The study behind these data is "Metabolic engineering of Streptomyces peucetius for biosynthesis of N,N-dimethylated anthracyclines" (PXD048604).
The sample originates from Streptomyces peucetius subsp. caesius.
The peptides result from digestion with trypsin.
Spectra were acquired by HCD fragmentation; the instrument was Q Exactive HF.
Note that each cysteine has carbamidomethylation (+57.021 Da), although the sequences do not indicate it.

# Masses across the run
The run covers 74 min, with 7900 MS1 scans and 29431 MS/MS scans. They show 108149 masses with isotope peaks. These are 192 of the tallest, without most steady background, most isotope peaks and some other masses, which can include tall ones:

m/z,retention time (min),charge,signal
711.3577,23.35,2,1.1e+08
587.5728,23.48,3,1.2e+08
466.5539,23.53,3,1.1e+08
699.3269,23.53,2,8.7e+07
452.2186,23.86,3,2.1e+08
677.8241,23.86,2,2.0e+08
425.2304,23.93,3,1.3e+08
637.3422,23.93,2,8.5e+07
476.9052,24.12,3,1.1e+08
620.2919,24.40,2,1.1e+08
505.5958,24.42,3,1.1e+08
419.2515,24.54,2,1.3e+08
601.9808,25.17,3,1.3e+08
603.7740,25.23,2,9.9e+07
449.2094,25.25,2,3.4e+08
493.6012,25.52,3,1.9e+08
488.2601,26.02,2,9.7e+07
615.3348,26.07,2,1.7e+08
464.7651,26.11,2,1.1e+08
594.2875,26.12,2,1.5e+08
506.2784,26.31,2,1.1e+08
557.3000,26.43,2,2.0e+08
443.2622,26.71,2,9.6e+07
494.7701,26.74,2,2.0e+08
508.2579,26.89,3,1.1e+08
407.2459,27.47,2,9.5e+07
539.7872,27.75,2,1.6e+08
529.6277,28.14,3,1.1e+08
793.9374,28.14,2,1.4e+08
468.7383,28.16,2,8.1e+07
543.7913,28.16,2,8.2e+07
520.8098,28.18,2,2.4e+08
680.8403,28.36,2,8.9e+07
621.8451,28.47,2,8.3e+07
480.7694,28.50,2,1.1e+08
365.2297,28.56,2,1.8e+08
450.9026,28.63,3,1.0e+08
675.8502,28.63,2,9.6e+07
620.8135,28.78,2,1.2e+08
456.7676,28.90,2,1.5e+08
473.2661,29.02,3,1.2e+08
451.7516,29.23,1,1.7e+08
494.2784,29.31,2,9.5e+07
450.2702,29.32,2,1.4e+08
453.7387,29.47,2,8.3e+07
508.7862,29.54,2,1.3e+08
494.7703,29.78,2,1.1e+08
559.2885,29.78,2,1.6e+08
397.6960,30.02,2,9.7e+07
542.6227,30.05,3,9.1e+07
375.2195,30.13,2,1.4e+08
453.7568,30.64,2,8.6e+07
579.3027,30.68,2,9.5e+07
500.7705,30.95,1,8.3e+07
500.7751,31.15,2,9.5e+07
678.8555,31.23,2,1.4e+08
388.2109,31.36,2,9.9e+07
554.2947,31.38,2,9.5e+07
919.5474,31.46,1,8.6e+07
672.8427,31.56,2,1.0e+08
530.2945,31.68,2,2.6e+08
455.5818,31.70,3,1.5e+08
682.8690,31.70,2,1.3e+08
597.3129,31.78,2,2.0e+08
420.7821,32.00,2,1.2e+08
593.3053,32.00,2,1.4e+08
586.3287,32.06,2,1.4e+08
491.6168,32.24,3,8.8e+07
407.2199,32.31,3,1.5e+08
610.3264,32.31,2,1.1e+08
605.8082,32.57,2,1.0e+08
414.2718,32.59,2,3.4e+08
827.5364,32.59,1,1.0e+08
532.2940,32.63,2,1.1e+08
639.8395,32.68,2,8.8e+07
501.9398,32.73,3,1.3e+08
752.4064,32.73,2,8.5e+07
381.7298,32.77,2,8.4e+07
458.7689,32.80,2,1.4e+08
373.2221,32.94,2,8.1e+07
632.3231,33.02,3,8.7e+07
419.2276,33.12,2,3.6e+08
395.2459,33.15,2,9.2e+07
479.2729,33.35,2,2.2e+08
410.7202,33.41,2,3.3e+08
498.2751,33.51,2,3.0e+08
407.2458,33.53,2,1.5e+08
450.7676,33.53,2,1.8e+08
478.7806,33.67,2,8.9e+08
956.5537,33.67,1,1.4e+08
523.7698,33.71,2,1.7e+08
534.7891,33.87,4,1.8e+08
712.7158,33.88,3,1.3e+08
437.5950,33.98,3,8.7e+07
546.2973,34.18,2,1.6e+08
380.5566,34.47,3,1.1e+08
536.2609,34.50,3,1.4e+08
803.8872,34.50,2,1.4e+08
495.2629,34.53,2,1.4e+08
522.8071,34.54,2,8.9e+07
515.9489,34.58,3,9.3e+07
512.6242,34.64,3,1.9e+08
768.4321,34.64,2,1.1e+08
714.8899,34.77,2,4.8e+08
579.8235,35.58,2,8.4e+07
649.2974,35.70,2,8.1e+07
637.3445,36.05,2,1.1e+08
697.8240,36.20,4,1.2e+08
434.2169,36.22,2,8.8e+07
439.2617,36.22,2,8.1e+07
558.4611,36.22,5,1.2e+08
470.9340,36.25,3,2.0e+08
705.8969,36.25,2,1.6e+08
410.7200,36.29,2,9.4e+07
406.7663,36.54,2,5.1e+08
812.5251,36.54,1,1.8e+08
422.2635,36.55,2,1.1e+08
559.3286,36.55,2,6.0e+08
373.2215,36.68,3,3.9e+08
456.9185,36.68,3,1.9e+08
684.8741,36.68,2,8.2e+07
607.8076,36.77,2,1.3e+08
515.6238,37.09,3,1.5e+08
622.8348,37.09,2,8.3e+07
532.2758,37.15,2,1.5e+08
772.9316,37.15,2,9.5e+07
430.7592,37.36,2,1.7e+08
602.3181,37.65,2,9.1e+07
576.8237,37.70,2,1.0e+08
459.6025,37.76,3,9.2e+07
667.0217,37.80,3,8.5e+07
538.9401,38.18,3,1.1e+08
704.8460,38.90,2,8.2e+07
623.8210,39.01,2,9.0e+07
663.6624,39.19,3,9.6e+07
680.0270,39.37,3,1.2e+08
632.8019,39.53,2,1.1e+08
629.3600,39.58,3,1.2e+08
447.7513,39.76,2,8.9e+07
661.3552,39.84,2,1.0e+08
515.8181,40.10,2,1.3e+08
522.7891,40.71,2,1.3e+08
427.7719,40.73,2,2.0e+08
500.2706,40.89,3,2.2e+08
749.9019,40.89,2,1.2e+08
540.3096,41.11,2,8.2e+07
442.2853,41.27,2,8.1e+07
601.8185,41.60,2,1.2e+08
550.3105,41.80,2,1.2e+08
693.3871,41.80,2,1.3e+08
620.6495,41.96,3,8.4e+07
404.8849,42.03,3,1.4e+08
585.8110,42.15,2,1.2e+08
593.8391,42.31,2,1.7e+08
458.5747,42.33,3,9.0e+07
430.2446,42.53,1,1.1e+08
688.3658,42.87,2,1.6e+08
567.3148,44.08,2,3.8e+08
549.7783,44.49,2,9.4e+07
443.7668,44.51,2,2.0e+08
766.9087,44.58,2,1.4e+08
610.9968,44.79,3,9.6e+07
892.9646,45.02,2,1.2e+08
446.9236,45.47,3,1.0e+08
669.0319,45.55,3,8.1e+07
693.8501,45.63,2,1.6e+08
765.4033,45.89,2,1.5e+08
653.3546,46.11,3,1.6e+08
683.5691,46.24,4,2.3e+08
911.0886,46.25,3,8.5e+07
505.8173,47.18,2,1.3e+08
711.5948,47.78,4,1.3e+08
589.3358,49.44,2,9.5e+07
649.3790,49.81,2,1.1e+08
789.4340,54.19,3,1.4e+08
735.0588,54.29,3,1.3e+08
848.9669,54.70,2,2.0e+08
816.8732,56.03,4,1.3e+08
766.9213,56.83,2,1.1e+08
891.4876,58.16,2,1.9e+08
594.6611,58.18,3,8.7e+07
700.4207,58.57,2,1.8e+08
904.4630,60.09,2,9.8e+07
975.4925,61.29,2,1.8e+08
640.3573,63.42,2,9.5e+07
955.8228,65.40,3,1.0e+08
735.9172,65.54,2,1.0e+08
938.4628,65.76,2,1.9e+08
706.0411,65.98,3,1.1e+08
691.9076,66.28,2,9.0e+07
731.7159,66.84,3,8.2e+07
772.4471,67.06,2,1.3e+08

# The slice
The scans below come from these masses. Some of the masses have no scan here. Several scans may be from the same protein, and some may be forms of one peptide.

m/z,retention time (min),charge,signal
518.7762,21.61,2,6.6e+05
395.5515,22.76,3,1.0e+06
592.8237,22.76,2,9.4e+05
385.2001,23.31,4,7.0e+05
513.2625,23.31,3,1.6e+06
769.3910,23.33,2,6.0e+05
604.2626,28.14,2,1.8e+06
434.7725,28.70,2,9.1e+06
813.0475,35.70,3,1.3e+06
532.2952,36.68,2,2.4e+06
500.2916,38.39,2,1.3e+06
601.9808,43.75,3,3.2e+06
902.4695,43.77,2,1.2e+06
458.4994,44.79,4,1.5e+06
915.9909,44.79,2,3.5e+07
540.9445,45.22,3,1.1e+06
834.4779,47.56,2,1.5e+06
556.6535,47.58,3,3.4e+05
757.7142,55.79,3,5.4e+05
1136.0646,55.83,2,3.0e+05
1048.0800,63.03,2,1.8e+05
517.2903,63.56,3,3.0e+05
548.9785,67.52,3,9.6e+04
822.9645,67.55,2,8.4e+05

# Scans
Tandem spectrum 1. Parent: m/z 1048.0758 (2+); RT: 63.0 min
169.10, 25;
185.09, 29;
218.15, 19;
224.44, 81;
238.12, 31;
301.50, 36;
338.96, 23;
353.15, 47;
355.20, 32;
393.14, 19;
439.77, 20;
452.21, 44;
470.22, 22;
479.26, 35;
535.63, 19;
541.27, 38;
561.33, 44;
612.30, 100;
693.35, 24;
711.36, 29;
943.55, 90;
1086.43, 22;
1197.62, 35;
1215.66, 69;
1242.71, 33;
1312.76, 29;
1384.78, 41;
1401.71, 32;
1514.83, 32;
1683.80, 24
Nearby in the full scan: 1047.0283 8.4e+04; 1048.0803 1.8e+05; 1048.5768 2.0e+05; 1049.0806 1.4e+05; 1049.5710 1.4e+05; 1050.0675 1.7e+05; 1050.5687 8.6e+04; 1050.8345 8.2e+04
First choice: DPGTVAAVAAN(deam)ALPSVVTIEAK
Confidence: 80%
Could also be: DPGTVAAVAANALPSVVTIEAK at M+1 [10%]
From: Trypsin-like peptidase domain-containing protein (OGH68_18200, A0ABY6IAI2)
Annotation (first sequence): b7 612.30, y9 943.55, b4-18 353.15, b5-18 452.21, y5 561.33, y14 1384.78, b6 541.27, y12 1242.71, a2 185.09, b8 711.36, b8-18 693.35, b5 470.22, y2 218.15

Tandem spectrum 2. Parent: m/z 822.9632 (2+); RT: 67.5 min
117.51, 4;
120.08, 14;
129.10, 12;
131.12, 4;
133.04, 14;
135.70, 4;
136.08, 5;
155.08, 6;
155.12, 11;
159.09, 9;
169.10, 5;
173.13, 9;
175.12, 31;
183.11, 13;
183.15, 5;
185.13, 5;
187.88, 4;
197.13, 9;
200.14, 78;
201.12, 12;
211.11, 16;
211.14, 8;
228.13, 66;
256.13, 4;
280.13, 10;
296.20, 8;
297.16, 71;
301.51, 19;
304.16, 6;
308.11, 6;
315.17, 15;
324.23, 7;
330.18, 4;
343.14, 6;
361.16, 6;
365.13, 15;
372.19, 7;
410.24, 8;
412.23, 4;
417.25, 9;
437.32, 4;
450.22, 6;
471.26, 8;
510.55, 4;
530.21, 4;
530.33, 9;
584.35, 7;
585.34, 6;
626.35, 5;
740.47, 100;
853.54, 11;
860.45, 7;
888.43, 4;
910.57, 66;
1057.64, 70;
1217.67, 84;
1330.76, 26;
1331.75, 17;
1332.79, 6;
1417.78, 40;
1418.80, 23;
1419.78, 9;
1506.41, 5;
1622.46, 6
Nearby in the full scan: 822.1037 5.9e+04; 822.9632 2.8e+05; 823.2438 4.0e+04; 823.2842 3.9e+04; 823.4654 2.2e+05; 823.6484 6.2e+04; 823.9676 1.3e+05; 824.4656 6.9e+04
First choice: NLSLCFGLPLLLER
Confidence: 99%
Annotation: y6 740.47, y10 1217.67, a2 200.14, b3-18 297.16, y9 1057.64, b2 228.13, y8 910.57, y12 1417.78, y1 175.12, y11 1330.76, b2-17 211.11, b3 315.17, int(CFG) 365.13, imm F 120.08, imm C(cam) 133.04, int(LS-18) 183.11, int(LS) 201.12, y7 853.54, y3 417.25, int(LS-28) 173.13, y4 530.33, b4-18 410.24, int(LP) 211.14, int(LPL) 324.23, int(CF) 308.11, int(SLC) 361.16, y2 304.16, int(SLC-18) 343.14, int(LP-28) 183.15, b8-17 888.43

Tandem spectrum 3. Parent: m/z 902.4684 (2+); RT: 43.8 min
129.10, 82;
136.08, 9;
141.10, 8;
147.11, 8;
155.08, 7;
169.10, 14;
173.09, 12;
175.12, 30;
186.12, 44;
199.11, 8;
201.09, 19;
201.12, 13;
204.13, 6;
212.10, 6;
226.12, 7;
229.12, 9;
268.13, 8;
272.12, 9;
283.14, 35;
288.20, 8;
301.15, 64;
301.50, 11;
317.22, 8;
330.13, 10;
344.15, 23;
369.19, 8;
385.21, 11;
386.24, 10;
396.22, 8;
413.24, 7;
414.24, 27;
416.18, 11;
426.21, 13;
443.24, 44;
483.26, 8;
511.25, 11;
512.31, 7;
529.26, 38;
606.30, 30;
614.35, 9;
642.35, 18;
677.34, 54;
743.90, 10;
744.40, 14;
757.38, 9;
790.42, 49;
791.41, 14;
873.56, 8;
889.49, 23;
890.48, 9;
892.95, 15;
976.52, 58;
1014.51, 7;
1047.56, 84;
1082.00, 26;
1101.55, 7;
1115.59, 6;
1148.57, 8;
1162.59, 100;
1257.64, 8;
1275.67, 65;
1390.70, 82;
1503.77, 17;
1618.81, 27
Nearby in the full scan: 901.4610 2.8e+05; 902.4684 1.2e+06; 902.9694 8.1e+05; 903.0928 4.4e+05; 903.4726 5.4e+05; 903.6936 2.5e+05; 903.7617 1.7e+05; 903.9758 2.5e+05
First choice: GKDIDLDASVIAYGPNR
Confidence: 99%
Annotation: y11 1162.59, y10 1047.56, y13 1390.70, y12 1275.67, b3 301.15, y9 976.52, y6 677.34, y7 790.42, b2 186.12, y4 443.24, b5 529.26, b3-18 283.14, y1 175.12, y5 606.30, y15 1618.81, b4 414.24, y8 889.49, int(DID) 344.15, b6 642.35, y14 1503.77, b2-17 169.10, int(DI-28) 201.12, y4-17 426.21, b5-18 511.25, a4 386.24, int(DI) 229.12, a6 614.35, imm Y 136.08, b7 757.38, b4-18 396.22, y12-18 1257.64, y3-17 369.19, int(GP) 155.08, b10 1014.51, int(PN) 212.10

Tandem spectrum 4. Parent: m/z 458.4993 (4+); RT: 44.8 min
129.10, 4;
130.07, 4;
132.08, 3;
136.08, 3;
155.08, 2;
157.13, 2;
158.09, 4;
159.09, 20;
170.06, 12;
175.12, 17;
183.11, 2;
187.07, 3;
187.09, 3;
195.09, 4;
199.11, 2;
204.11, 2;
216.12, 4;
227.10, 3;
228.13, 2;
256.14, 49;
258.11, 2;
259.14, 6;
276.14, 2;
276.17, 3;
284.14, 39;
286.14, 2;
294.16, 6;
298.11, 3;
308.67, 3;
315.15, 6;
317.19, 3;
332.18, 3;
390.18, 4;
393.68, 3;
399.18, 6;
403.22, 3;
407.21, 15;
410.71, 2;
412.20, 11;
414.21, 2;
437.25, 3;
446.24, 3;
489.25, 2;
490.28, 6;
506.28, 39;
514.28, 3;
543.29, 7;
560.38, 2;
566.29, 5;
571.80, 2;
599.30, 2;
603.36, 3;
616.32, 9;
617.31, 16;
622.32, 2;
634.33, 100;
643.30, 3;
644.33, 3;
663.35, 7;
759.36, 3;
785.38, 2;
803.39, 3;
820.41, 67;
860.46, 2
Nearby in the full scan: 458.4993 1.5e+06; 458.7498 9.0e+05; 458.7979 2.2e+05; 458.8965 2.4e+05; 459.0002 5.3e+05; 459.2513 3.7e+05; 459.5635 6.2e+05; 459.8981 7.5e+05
First choice: HGVPVLAGEVIDTPEAAR
Confidence: 90%
From: Succinate--CoA ligase [ADP-forming] subunit beta (sucC, A0ABY6IA98)
Annotation: y1 175.12, y5 543.29, b3 294.16, b5 490.28, y1-17 158.09, b2 195.09, b6 603.36, y3 317.19, y6 644.33, y4 446.24, y7 759.36, b3-18 276.14, b9 860.46

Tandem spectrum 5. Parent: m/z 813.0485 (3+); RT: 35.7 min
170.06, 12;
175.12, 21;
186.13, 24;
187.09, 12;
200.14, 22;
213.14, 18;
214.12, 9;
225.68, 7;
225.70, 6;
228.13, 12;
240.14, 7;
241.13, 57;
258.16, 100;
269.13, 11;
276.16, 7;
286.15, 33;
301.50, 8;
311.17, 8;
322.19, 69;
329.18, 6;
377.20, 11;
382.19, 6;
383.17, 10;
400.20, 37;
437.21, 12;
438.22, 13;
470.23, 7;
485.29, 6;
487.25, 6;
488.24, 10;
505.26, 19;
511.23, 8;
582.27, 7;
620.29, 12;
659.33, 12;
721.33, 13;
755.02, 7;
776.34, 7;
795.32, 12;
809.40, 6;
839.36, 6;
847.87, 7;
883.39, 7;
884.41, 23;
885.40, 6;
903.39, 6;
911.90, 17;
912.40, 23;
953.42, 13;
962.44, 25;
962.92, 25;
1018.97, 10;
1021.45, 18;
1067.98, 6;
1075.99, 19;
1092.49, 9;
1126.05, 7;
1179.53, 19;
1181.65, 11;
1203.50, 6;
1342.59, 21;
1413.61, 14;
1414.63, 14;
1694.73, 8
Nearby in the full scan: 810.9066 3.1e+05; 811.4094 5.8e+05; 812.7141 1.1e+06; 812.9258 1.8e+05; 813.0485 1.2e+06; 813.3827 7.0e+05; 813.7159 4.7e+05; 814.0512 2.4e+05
First choice: WVNLTGASGHAYSAHYTDQTEK at M+1
Confidence: 99%
Annotation: a2 258.16, b3 400.20, b2 286.15, y18^2 962.44, y17^2 13C 912.40, y7 884.41, int(NL-28) 200.14, y11 1342.59, y10 1179.53, y4 505.26, y20^2 1075.99, y8 1021.45, y17^2 911.90, y12 1413.61, y18-18^2 953.42, y6 721.33, y5 620.29, int(NL) 228.13, y3 377.20, y19^2 1018.97, b3-17 383.17, y4-17 488.24, y9 1092.49, int(VN) 214.12, int(NLT-18) 311.17, y8^2 511.23, y15 1694.73, y15^2 847.87, y16^2 883.39, y2 276.16, int(NLT) 329.18, y4-18 487.25, b3-18 382.19, y15-17^2 839.36, y17-17^2 903.39

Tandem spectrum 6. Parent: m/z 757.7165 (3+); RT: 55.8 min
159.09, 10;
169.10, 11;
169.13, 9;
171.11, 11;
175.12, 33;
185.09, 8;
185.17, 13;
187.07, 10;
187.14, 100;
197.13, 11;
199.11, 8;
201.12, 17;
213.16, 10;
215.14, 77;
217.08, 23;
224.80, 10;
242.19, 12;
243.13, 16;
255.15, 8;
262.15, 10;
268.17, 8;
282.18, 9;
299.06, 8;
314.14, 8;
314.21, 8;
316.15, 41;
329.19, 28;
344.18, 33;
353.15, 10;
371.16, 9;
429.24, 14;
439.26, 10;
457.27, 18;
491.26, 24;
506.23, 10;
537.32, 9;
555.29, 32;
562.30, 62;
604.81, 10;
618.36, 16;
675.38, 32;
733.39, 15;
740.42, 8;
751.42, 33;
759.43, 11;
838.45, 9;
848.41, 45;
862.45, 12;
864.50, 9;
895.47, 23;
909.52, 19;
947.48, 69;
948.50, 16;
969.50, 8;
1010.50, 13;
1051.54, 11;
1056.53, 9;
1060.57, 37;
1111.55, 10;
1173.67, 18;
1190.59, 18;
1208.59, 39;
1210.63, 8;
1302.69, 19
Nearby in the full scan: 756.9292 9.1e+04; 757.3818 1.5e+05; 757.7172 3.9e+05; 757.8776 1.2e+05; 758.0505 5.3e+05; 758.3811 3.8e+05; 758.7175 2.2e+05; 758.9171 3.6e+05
First choice: TDVLVDATTFPTDGYIASSAAR
Confidence: 90%
Annotation: y6 562.30, b3 316.15, y12 1208.59, y1 175.12, y7 675.38, y7-18^2 329.19, y5 491.26, b2 217.08, y9 895.47, y12-18 1190.59, b4 429.24, y10 1010.50, y11 1111.55, y12^2 604.81, int(PTDG) 371.16, y8 838.45, y19-18^2 969.50, int(PTD) 314.14

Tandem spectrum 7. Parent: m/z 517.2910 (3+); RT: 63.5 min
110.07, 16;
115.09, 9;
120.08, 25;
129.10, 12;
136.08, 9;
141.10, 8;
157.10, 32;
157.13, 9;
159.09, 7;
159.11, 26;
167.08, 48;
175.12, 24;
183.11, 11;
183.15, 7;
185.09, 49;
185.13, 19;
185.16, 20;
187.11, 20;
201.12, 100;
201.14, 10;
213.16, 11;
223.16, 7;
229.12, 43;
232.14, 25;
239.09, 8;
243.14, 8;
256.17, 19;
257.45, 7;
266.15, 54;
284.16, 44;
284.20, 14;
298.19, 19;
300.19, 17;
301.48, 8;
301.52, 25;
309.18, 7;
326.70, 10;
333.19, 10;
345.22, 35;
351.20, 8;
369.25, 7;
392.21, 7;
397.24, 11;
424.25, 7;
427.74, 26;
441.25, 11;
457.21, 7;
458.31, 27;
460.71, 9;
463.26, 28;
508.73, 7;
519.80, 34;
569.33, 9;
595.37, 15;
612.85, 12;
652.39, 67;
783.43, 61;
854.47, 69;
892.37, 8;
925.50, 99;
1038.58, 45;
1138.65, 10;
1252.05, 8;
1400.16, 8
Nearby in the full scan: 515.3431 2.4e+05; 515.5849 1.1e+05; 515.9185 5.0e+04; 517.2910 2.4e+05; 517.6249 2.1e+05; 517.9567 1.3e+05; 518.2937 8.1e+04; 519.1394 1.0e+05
First choice: VEPSVLAAMGHILGR
Confidence: 99%
Annotation: a2 201.12, y9 925.50, y8 854.47, y6 652.39, y7 783.43, int(PSV-18) 266.15, int(PS) 185.09, int(PS-18) 167.08, y10 1038.58, int(PSV) 284.16, b2 229.12, y3 345.22, y10^2 519.80, int(PS-28) 157.10, y9^2 463.26, y4 458.31, int(SV-28) 159.11, y8^2 427.74, y2 232.14, y1 175.12, int(SV) 187.11, int(VL-28) 185.16, y5^2 298.19, int(LAA) 256.17, int(LA) 185.13, int(SVL) 300.19, imm H 110.07, y5 595.37, int(VLA) 284.20, y12^2 612.85, y13^3 441.25, int(PSVL) 397.24, int(VL) 213.16, y6^2 326.70, y11^2 569.33, int(LA-28) 157.13, y7^2 392.21

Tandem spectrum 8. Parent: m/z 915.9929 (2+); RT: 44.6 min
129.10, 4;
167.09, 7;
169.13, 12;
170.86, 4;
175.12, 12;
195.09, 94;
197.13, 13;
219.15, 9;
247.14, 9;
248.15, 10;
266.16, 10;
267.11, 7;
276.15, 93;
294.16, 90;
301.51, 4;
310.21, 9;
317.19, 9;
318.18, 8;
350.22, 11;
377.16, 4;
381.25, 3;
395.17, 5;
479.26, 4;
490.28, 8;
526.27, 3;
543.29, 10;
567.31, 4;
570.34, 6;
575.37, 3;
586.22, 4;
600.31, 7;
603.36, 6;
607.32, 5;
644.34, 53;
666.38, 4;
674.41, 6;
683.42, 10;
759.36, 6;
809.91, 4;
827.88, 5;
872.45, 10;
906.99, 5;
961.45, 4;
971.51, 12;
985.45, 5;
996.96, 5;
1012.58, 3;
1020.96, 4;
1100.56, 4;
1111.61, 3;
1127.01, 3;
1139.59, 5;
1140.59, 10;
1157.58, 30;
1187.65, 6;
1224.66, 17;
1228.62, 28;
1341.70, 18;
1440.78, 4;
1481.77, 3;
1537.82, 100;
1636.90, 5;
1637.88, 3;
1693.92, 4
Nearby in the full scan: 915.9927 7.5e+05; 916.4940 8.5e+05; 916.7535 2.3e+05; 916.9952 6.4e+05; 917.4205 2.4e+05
Same neutral mass as scan 4, at another charge and at about the same time. Recurring here: scan 4's b3, b5, b6, y1, y3, y5, y6 and y7.
First choice: HGVPVLAGEVIDTPEAAR
Confidence: 99%
From: Succinate--CoA ligase [ADP-forming] subunit beta (sucC, A0ABY6IA98)
Annotation: y15 1537.82, b2 195.09, b3-18 276.15, b3 294.16, y6 644.34, y11 1157.58, y12 1228.62, y13 1341.70, int(VP) 197.13, y9 971.51, y1 175.12, int(VP-28) 169.13, y8 872.45, y5 543.29, a3 266.16, int(PVL) 310.21, y3 317.19, b5 490.28, a2 167.09, b6 603.36, y7 759.36, b12 1187.65, y16 1636.90, parent-18^2 906.99, y14 1440.78, y17 1693.92, int(PVLAGE) 567.31, y10 1100.56, int(PVLA) 381.25, y5-17 526.27, a6 575.37

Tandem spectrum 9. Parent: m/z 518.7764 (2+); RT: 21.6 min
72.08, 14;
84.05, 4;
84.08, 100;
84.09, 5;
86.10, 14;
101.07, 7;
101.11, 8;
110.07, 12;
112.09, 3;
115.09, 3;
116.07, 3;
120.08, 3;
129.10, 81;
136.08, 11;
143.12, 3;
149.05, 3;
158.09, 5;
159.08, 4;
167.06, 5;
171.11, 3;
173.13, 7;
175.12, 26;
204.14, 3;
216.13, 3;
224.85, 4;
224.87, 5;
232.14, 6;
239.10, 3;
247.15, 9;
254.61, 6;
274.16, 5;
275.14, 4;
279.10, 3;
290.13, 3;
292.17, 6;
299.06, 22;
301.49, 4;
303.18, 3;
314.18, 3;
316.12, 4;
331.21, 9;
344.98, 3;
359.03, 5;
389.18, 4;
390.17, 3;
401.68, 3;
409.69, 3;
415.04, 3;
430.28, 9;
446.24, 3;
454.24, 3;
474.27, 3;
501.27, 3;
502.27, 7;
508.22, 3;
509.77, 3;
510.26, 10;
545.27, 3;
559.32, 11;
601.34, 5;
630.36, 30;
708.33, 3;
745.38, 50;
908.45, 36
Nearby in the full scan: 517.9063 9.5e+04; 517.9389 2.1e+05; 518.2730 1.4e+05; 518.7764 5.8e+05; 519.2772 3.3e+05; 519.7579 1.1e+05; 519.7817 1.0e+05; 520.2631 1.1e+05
First choice: KYDAEVVGR
Confidence: 99%
From: Trypsin-like peptidase domain-containing protein (OGH68_18200, A0ABY6IAI2)
Annotation: imm K-17 84.08, y7 745.38, y8 908.45, y6 630.36, y1 175.12, imm V 72.08, imm Y 136.08, y5 559.32, parent-17^2 510.26, y4 430.28, y3 331.21, a1 101.11, y2 232.14, b2 292.17, b2-18 274.16, y1-17 158.09, imm E-18 84.05, b3-18 389.18, int(DAE) 316.12, b2-17 275.14, int(YD) 279.10, y3-17 314.18, parent-18^2 509.77, b3-17 390.17, imm R-17 112.09

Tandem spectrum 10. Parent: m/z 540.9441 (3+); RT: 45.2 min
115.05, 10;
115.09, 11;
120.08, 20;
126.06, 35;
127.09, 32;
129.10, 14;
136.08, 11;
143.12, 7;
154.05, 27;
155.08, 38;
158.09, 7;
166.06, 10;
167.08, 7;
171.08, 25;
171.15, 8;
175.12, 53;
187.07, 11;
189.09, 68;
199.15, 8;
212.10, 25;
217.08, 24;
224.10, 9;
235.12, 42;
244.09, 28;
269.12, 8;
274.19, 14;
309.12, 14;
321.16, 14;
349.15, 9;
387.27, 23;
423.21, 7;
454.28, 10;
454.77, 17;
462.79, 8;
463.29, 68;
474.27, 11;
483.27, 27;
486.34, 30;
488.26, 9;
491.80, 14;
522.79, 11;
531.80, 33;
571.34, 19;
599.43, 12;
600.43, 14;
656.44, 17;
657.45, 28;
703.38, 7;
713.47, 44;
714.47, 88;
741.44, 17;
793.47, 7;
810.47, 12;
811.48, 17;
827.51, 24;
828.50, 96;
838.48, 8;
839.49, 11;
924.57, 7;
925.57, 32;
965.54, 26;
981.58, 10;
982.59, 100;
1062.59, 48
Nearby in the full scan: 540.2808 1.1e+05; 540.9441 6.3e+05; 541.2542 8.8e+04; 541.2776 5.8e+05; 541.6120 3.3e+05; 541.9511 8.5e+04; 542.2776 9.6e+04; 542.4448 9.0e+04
First choice: SEGGEVPHSGLPLWR
Confidence: 90%
Annotation: a2 189.09, y1 175.12, y9 1062.59, y9^2 531.80, int(EGG) 244.09, y8^2 483.27, y8 965.54, b2 217.08, y4 571.34, y6 741.44, y7-18 810.47, y9-18^2 522.79, y8-18^2 474.27, y1-17 158.09

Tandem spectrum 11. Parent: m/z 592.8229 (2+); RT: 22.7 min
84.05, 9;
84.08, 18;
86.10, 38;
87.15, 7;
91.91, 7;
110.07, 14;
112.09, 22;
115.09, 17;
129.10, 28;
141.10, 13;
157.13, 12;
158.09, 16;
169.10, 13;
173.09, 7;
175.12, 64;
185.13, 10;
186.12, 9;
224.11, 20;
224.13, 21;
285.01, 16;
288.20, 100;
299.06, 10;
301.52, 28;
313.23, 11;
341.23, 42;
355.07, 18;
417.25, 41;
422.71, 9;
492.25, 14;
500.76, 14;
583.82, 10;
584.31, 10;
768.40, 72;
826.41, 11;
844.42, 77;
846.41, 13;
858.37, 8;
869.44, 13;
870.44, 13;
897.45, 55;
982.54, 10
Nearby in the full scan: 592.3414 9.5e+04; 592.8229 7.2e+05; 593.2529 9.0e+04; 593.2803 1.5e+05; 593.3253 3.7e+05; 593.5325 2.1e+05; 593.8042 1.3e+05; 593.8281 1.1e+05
First choice: LARPAGSDELR
Confidence: 99%
Annotation: y2 288.20, y8 844.42, b8 768.40, y1 175.12, b9 897.45, b3 341.23, y3 417.25, imm L/I 86.10, imm R-17 112.09, y1-17 158.09, y9-17^2 492.25, y9^2 500.76, int(PA-28) 141.10, int(PA) 169.10, a2 157.13, a3 313.23, y8-18 826.41, b2 185.13, parent-17^2 584.31, parent-18^2 583.82, imm E-18 84.05, y8^2 422.71

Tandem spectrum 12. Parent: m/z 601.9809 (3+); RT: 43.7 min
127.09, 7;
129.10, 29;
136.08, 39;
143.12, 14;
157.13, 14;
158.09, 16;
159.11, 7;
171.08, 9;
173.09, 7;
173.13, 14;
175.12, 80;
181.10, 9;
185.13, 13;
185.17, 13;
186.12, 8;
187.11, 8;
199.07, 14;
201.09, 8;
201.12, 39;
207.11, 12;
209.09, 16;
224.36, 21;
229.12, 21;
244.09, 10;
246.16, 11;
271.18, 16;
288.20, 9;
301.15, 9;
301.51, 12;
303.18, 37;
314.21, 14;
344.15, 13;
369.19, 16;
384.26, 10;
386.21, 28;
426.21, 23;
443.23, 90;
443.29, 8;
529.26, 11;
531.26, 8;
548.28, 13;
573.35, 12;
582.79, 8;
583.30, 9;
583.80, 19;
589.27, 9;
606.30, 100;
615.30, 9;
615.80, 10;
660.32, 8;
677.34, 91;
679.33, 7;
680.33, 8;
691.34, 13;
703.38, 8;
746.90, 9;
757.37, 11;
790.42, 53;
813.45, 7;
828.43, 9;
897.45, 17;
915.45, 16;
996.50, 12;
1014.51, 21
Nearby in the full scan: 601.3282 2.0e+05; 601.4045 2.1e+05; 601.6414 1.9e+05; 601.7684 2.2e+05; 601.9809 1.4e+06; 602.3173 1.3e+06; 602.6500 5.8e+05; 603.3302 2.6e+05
The same neutral mass as scan 3, at another charge and at about the same time. The peaks in common include scan 3's b5, b7, b10, y1, y4, y5, y6 and y7.
First choice: GKDIDLDASVIAYGPNR
Confidence: 99%
Annotation: y5 606.30, y6 677.34, y4 443.23, y1 175.12, y7 790.42, int(DI-28) 201.12, imm Y 136.08, y3 386.21, y4-17 426.21, b10 1014.51, int(DI) 229.12, b9 915.45, y3-17 369.19, y1-17 158.09, int(IA-28) 157.13, int(DID) 344.15, int(IA) 185.13, b10-18 996.50, b7 757.37, b5 529.26, b3 301.15, y5-17 589.27, int(SV) 187.11, b2 186.12, y6-17 660.32, int(SV-28) 159.11

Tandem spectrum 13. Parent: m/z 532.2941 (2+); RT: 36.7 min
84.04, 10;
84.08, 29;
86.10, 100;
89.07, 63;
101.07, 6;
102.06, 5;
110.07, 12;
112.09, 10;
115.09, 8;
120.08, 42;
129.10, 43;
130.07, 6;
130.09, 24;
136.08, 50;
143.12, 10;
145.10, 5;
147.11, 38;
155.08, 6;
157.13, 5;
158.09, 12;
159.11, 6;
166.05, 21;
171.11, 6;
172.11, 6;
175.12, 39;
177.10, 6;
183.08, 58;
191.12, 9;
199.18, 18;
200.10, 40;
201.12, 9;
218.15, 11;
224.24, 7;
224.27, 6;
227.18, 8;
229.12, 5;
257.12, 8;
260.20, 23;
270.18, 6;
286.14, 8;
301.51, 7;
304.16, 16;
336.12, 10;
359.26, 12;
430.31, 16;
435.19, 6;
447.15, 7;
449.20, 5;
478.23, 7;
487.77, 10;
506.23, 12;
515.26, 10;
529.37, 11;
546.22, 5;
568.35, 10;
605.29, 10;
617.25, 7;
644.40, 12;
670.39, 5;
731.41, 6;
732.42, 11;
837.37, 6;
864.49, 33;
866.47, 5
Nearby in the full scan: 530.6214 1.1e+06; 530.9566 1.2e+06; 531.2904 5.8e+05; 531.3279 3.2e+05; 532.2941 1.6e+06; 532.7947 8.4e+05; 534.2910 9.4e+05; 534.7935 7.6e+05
First choice: AQGYDVAVLK
Confidence: 99%
From: Trypsin-like peptidase domain-containing protein (OGH68_18200, A0ABY6IAI2)
Annotation: imm L/I 86.10, b2-17 183.08, imm Y 136.08, y1-18 129.10, b2 200.10, y1 147.11, y8 864.49, imm K-17 84.08, y1-17 130.09, y2 260.20, y4 430.31, y3 359.26, y6 644.40, y5 529.37, int(GYD) 336.12, y9-18^2 487.77, imm Q-17 84.04, int(VA-28) 143.12, int(DVA) 286.14, b3 257.12, b6-17 617.25, int(VA) 171.11, int(GYDV) 435.19, imm Q 101.07, int(VAV) 270.18, a2 172.11, int(YDVA) 449.20

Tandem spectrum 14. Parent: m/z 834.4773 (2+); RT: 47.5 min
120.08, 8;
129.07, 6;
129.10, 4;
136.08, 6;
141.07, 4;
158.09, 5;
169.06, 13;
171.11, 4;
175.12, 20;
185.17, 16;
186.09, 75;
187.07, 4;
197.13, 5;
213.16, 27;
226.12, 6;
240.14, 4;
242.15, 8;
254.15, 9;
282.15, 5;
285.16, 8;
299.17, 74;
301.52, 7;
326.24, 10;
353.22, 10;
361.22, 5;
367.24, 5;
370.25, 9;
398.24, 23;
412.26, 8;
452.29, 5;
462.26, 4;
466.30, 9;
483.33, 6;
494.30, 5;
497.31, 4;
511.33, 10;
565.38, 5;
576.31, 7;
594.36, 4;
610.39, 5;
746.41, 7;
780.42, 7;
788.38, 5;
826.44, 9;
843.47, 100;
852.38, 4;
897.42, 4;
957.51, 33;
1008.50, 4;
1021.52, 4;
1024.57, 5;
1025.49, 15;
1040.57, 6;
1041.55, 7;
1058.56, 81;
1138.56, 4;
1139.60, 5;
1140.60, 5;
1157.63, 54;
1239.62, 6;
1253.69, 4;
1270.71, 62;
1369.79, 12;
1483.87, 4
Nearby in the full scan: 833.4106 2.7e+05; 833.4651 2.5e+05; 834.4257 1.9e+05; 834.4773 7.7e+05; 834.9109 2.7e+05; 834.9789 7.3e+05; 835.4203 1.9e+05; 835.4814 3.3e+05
First choice: GQLVLVTNPGLNTSVR
Confidence: 99%
Annotation: y8 843.47, y10 1058.56, b2 186.09, b3 299.17, y12 1270.71, y11 1157.63, y9 957.51, int(LV) 213.16, b4 398.24, y1 175.12, int(LV-28) 185.17, b2-17 169.06, y13 1369.79, int(LVL) 326.24, b5 511.33, y8-17 826.44, a4 370.25, int(QL) 242.15, int(GLN) 285.16, y5 576.31, a5 483.33, y11-17 1140.60, y3 361.22, b6 610.39, b3-17 282.15, a2 158.09, b5-17 494.30, int(GL) 171.11, y12-17 1253.69

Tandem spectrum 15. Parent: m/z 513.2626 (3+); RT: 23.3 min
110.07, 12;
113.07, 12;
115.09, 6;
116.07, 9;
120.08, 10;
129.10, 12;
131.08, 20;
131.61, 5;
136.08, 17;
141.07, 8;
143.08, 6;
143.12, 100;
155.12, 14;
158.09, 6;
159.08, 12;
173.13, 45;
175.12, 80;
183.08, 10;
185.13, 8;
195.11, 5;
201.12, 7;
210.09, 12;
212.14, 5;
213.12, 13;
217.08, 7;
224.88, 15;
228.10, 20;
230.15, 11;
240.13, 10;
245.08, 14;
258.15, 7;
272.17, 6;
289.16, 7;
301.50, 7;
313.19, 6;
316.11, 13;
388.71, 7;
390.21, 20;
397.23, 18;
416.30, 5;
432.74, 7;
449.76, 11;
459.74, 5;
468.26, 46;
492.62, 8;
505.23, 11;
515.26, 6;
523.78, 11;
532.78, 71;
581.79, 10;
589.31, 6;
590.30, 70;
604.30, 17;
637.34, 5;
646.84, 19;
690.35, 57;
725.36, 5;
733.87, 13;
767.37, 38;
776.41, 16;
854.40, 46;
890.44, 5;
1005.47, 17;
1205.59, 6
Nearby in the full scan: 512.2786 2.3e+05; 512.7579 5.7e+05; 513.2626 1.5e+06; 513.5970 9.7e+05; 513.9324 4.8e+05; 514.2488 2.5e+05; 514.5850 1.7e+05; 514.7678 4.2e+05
First choice: ASSIDEAAPHRLDR
Confidence: 99%
From: RNA methyltransferase (OGH68_06435, A0ABY6I2D5)
Annotation: y1 175.12, y9^2 532.78, y10^2 590.30, y12^2 690.35, y8^2 468.26, int(SI-28) 173.13, a2 131.08, b3-18 228.10, y11^2 646.84, y6^2 397.23, y6-17 776.41, int(DE) 245.08, y13^2 733.87, int(DEA) 316.11, imm H 110.07, b2 159.08, y9-18^2 523.78, y10-17^2 581.79, int(AAP) 240.13, b2-18 141.07, int(DE-28) 217.08, y6-17^2 388.71, y7^2 432.74, int(SI) 201.12, y1-17 158.09, int(AA) 143.08, int(AA-28) 115.09, y13-17^2 725.36

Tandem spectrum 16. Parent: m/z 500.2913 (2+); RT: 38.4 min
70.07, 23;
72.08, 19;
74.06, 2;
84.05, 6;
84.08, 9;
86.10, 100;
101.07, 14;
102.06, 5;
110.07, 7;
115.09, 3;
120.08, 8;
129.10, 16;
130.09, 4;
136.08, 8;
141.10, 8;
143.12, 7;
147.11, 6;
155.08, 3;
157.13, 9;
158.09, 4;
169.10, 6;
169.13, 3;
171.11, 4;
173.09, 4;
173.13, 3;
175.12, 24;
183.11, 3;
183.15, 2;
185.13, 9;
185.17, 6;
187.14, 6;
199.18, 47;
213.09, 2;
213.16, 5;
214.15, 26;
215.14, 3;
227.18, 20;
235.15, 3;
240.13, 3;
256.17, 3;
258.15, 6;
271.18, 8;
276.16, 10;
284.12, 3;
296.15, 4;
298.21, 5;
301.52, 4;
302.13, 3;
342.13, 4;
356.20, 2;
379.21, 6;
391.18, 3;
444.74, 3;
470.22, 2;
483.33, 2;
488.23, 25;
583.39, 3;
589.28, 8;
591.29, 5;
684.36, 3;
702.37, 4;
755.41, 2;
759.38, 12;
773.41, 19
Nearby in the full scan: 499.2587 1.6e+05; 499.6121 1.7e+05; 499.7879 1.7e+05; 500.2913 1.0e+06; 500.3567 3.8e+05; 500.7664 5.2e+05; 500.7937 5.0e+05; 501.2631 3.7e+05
First choice: LLALTPDEK
Confidence: 99%
From: RNA methyltransferase (OGH68_06435, A0ABY6I2D5)
Annotation: imm L/I 86.10, a2 199.18, y4 488.23, imm P 70.07, b2 227.18, y7 773.41, y1-18 129.10, y2 276.16, int(LA-28) 157.13, imm K-17 84.08, int(LA) 185.13, y5 589.28, y1 147.11, int(LT-28) 187.14, y2-18 258.15, imm E-18 84.05, b3 298.21, imm E 102.06, y6 702.37, y1-17 130.09, int(PDE) 342.13, int(LT) 215.14, y3 391.18, y6-18 684.36, int(PD) 213.09, imm T 74.06

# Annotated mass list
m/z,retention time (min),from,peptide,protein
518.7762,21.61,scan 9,KYDAEVVGR,Trypsin-like peptidase domain-containing protein (A0ABY6IAI2)
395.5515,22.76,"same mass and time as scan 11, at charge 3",LARPAGSDELR,-
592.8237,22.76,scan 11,LARPAGSDELR,-
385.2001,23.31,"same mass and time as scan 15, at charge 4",ASSIDEAAPHRLDR,RNA methyltransferase (A0ABY6I2D5)
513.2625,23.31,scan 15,ASSIDEAAPHRLDR,RNA methyltransferase (A0ABY6I2D5)
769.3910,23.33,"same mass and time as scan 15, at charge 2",ASSIDEAAPHRLDR,RNA methyltransferase (A0ABY6I2D5)
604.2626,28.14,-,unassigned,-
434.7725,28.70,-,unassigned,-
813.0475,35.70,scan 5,WVNLTGASGHAYSAHYTDQTEK at M+1,-
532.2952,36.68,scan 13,AQGYDVAVLK,Trypsin-like peptidase domain-containing protein (A0ABY6IAI2)
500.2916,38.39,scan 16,LLALTPDEK,RNA methyltransferase (A0ABY6I2D5)
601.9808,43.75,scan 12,GKDIDLDASVIAYGPNR,-
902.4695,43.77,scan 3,GKDIDLDASVIAYGPNR,-
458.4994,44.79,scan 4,HGVPVLAGEVIDTPEAAR,sucC
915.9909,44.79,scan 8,HGVPVLAGEVIDTPEAAR,sucC
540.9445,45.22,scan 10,SEGGEVPHSGLPLWR,-
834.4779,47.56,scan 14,GQLVLVTNPGLNTSVR,-
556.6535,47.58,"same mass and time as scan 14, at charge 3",GQLVLVTNPGLNTSVR,-
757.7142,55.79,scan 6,TDVLVDATTFPTDGYIASSAAR,-
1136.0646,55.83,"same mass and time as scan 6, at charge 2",TDVLVDATTFPTDGYIASSAAR,-
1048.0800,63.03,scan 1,DPGTVAAVAAN(deam)ALPSVVTIEAK (uncertain),Trypsin-like peptidase domain-containing protein (A0ABY6IAI2)
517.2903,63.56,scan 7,VEPSVLAAMGHILGR,-
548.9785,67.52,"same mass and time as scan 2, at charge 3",NLSLCFGLPLLLER,-
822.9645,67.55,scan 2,NLSLCFGLPLLLER,-

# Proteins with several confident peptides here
- Scans 1, 9 and 13: 3 peptides of Trypsin-like peptidase domain-containing protein (OGH68_18200, A0ABY6IAI2). These scans cover residues 203-224 and 276-294 of its 528 residues.
- Scans 15 and 16: 2 peptides of RNA methyltransferase (OGH68_06435, A0ABY6I2D5). These scans cover residues 195-217 of its 271 residues.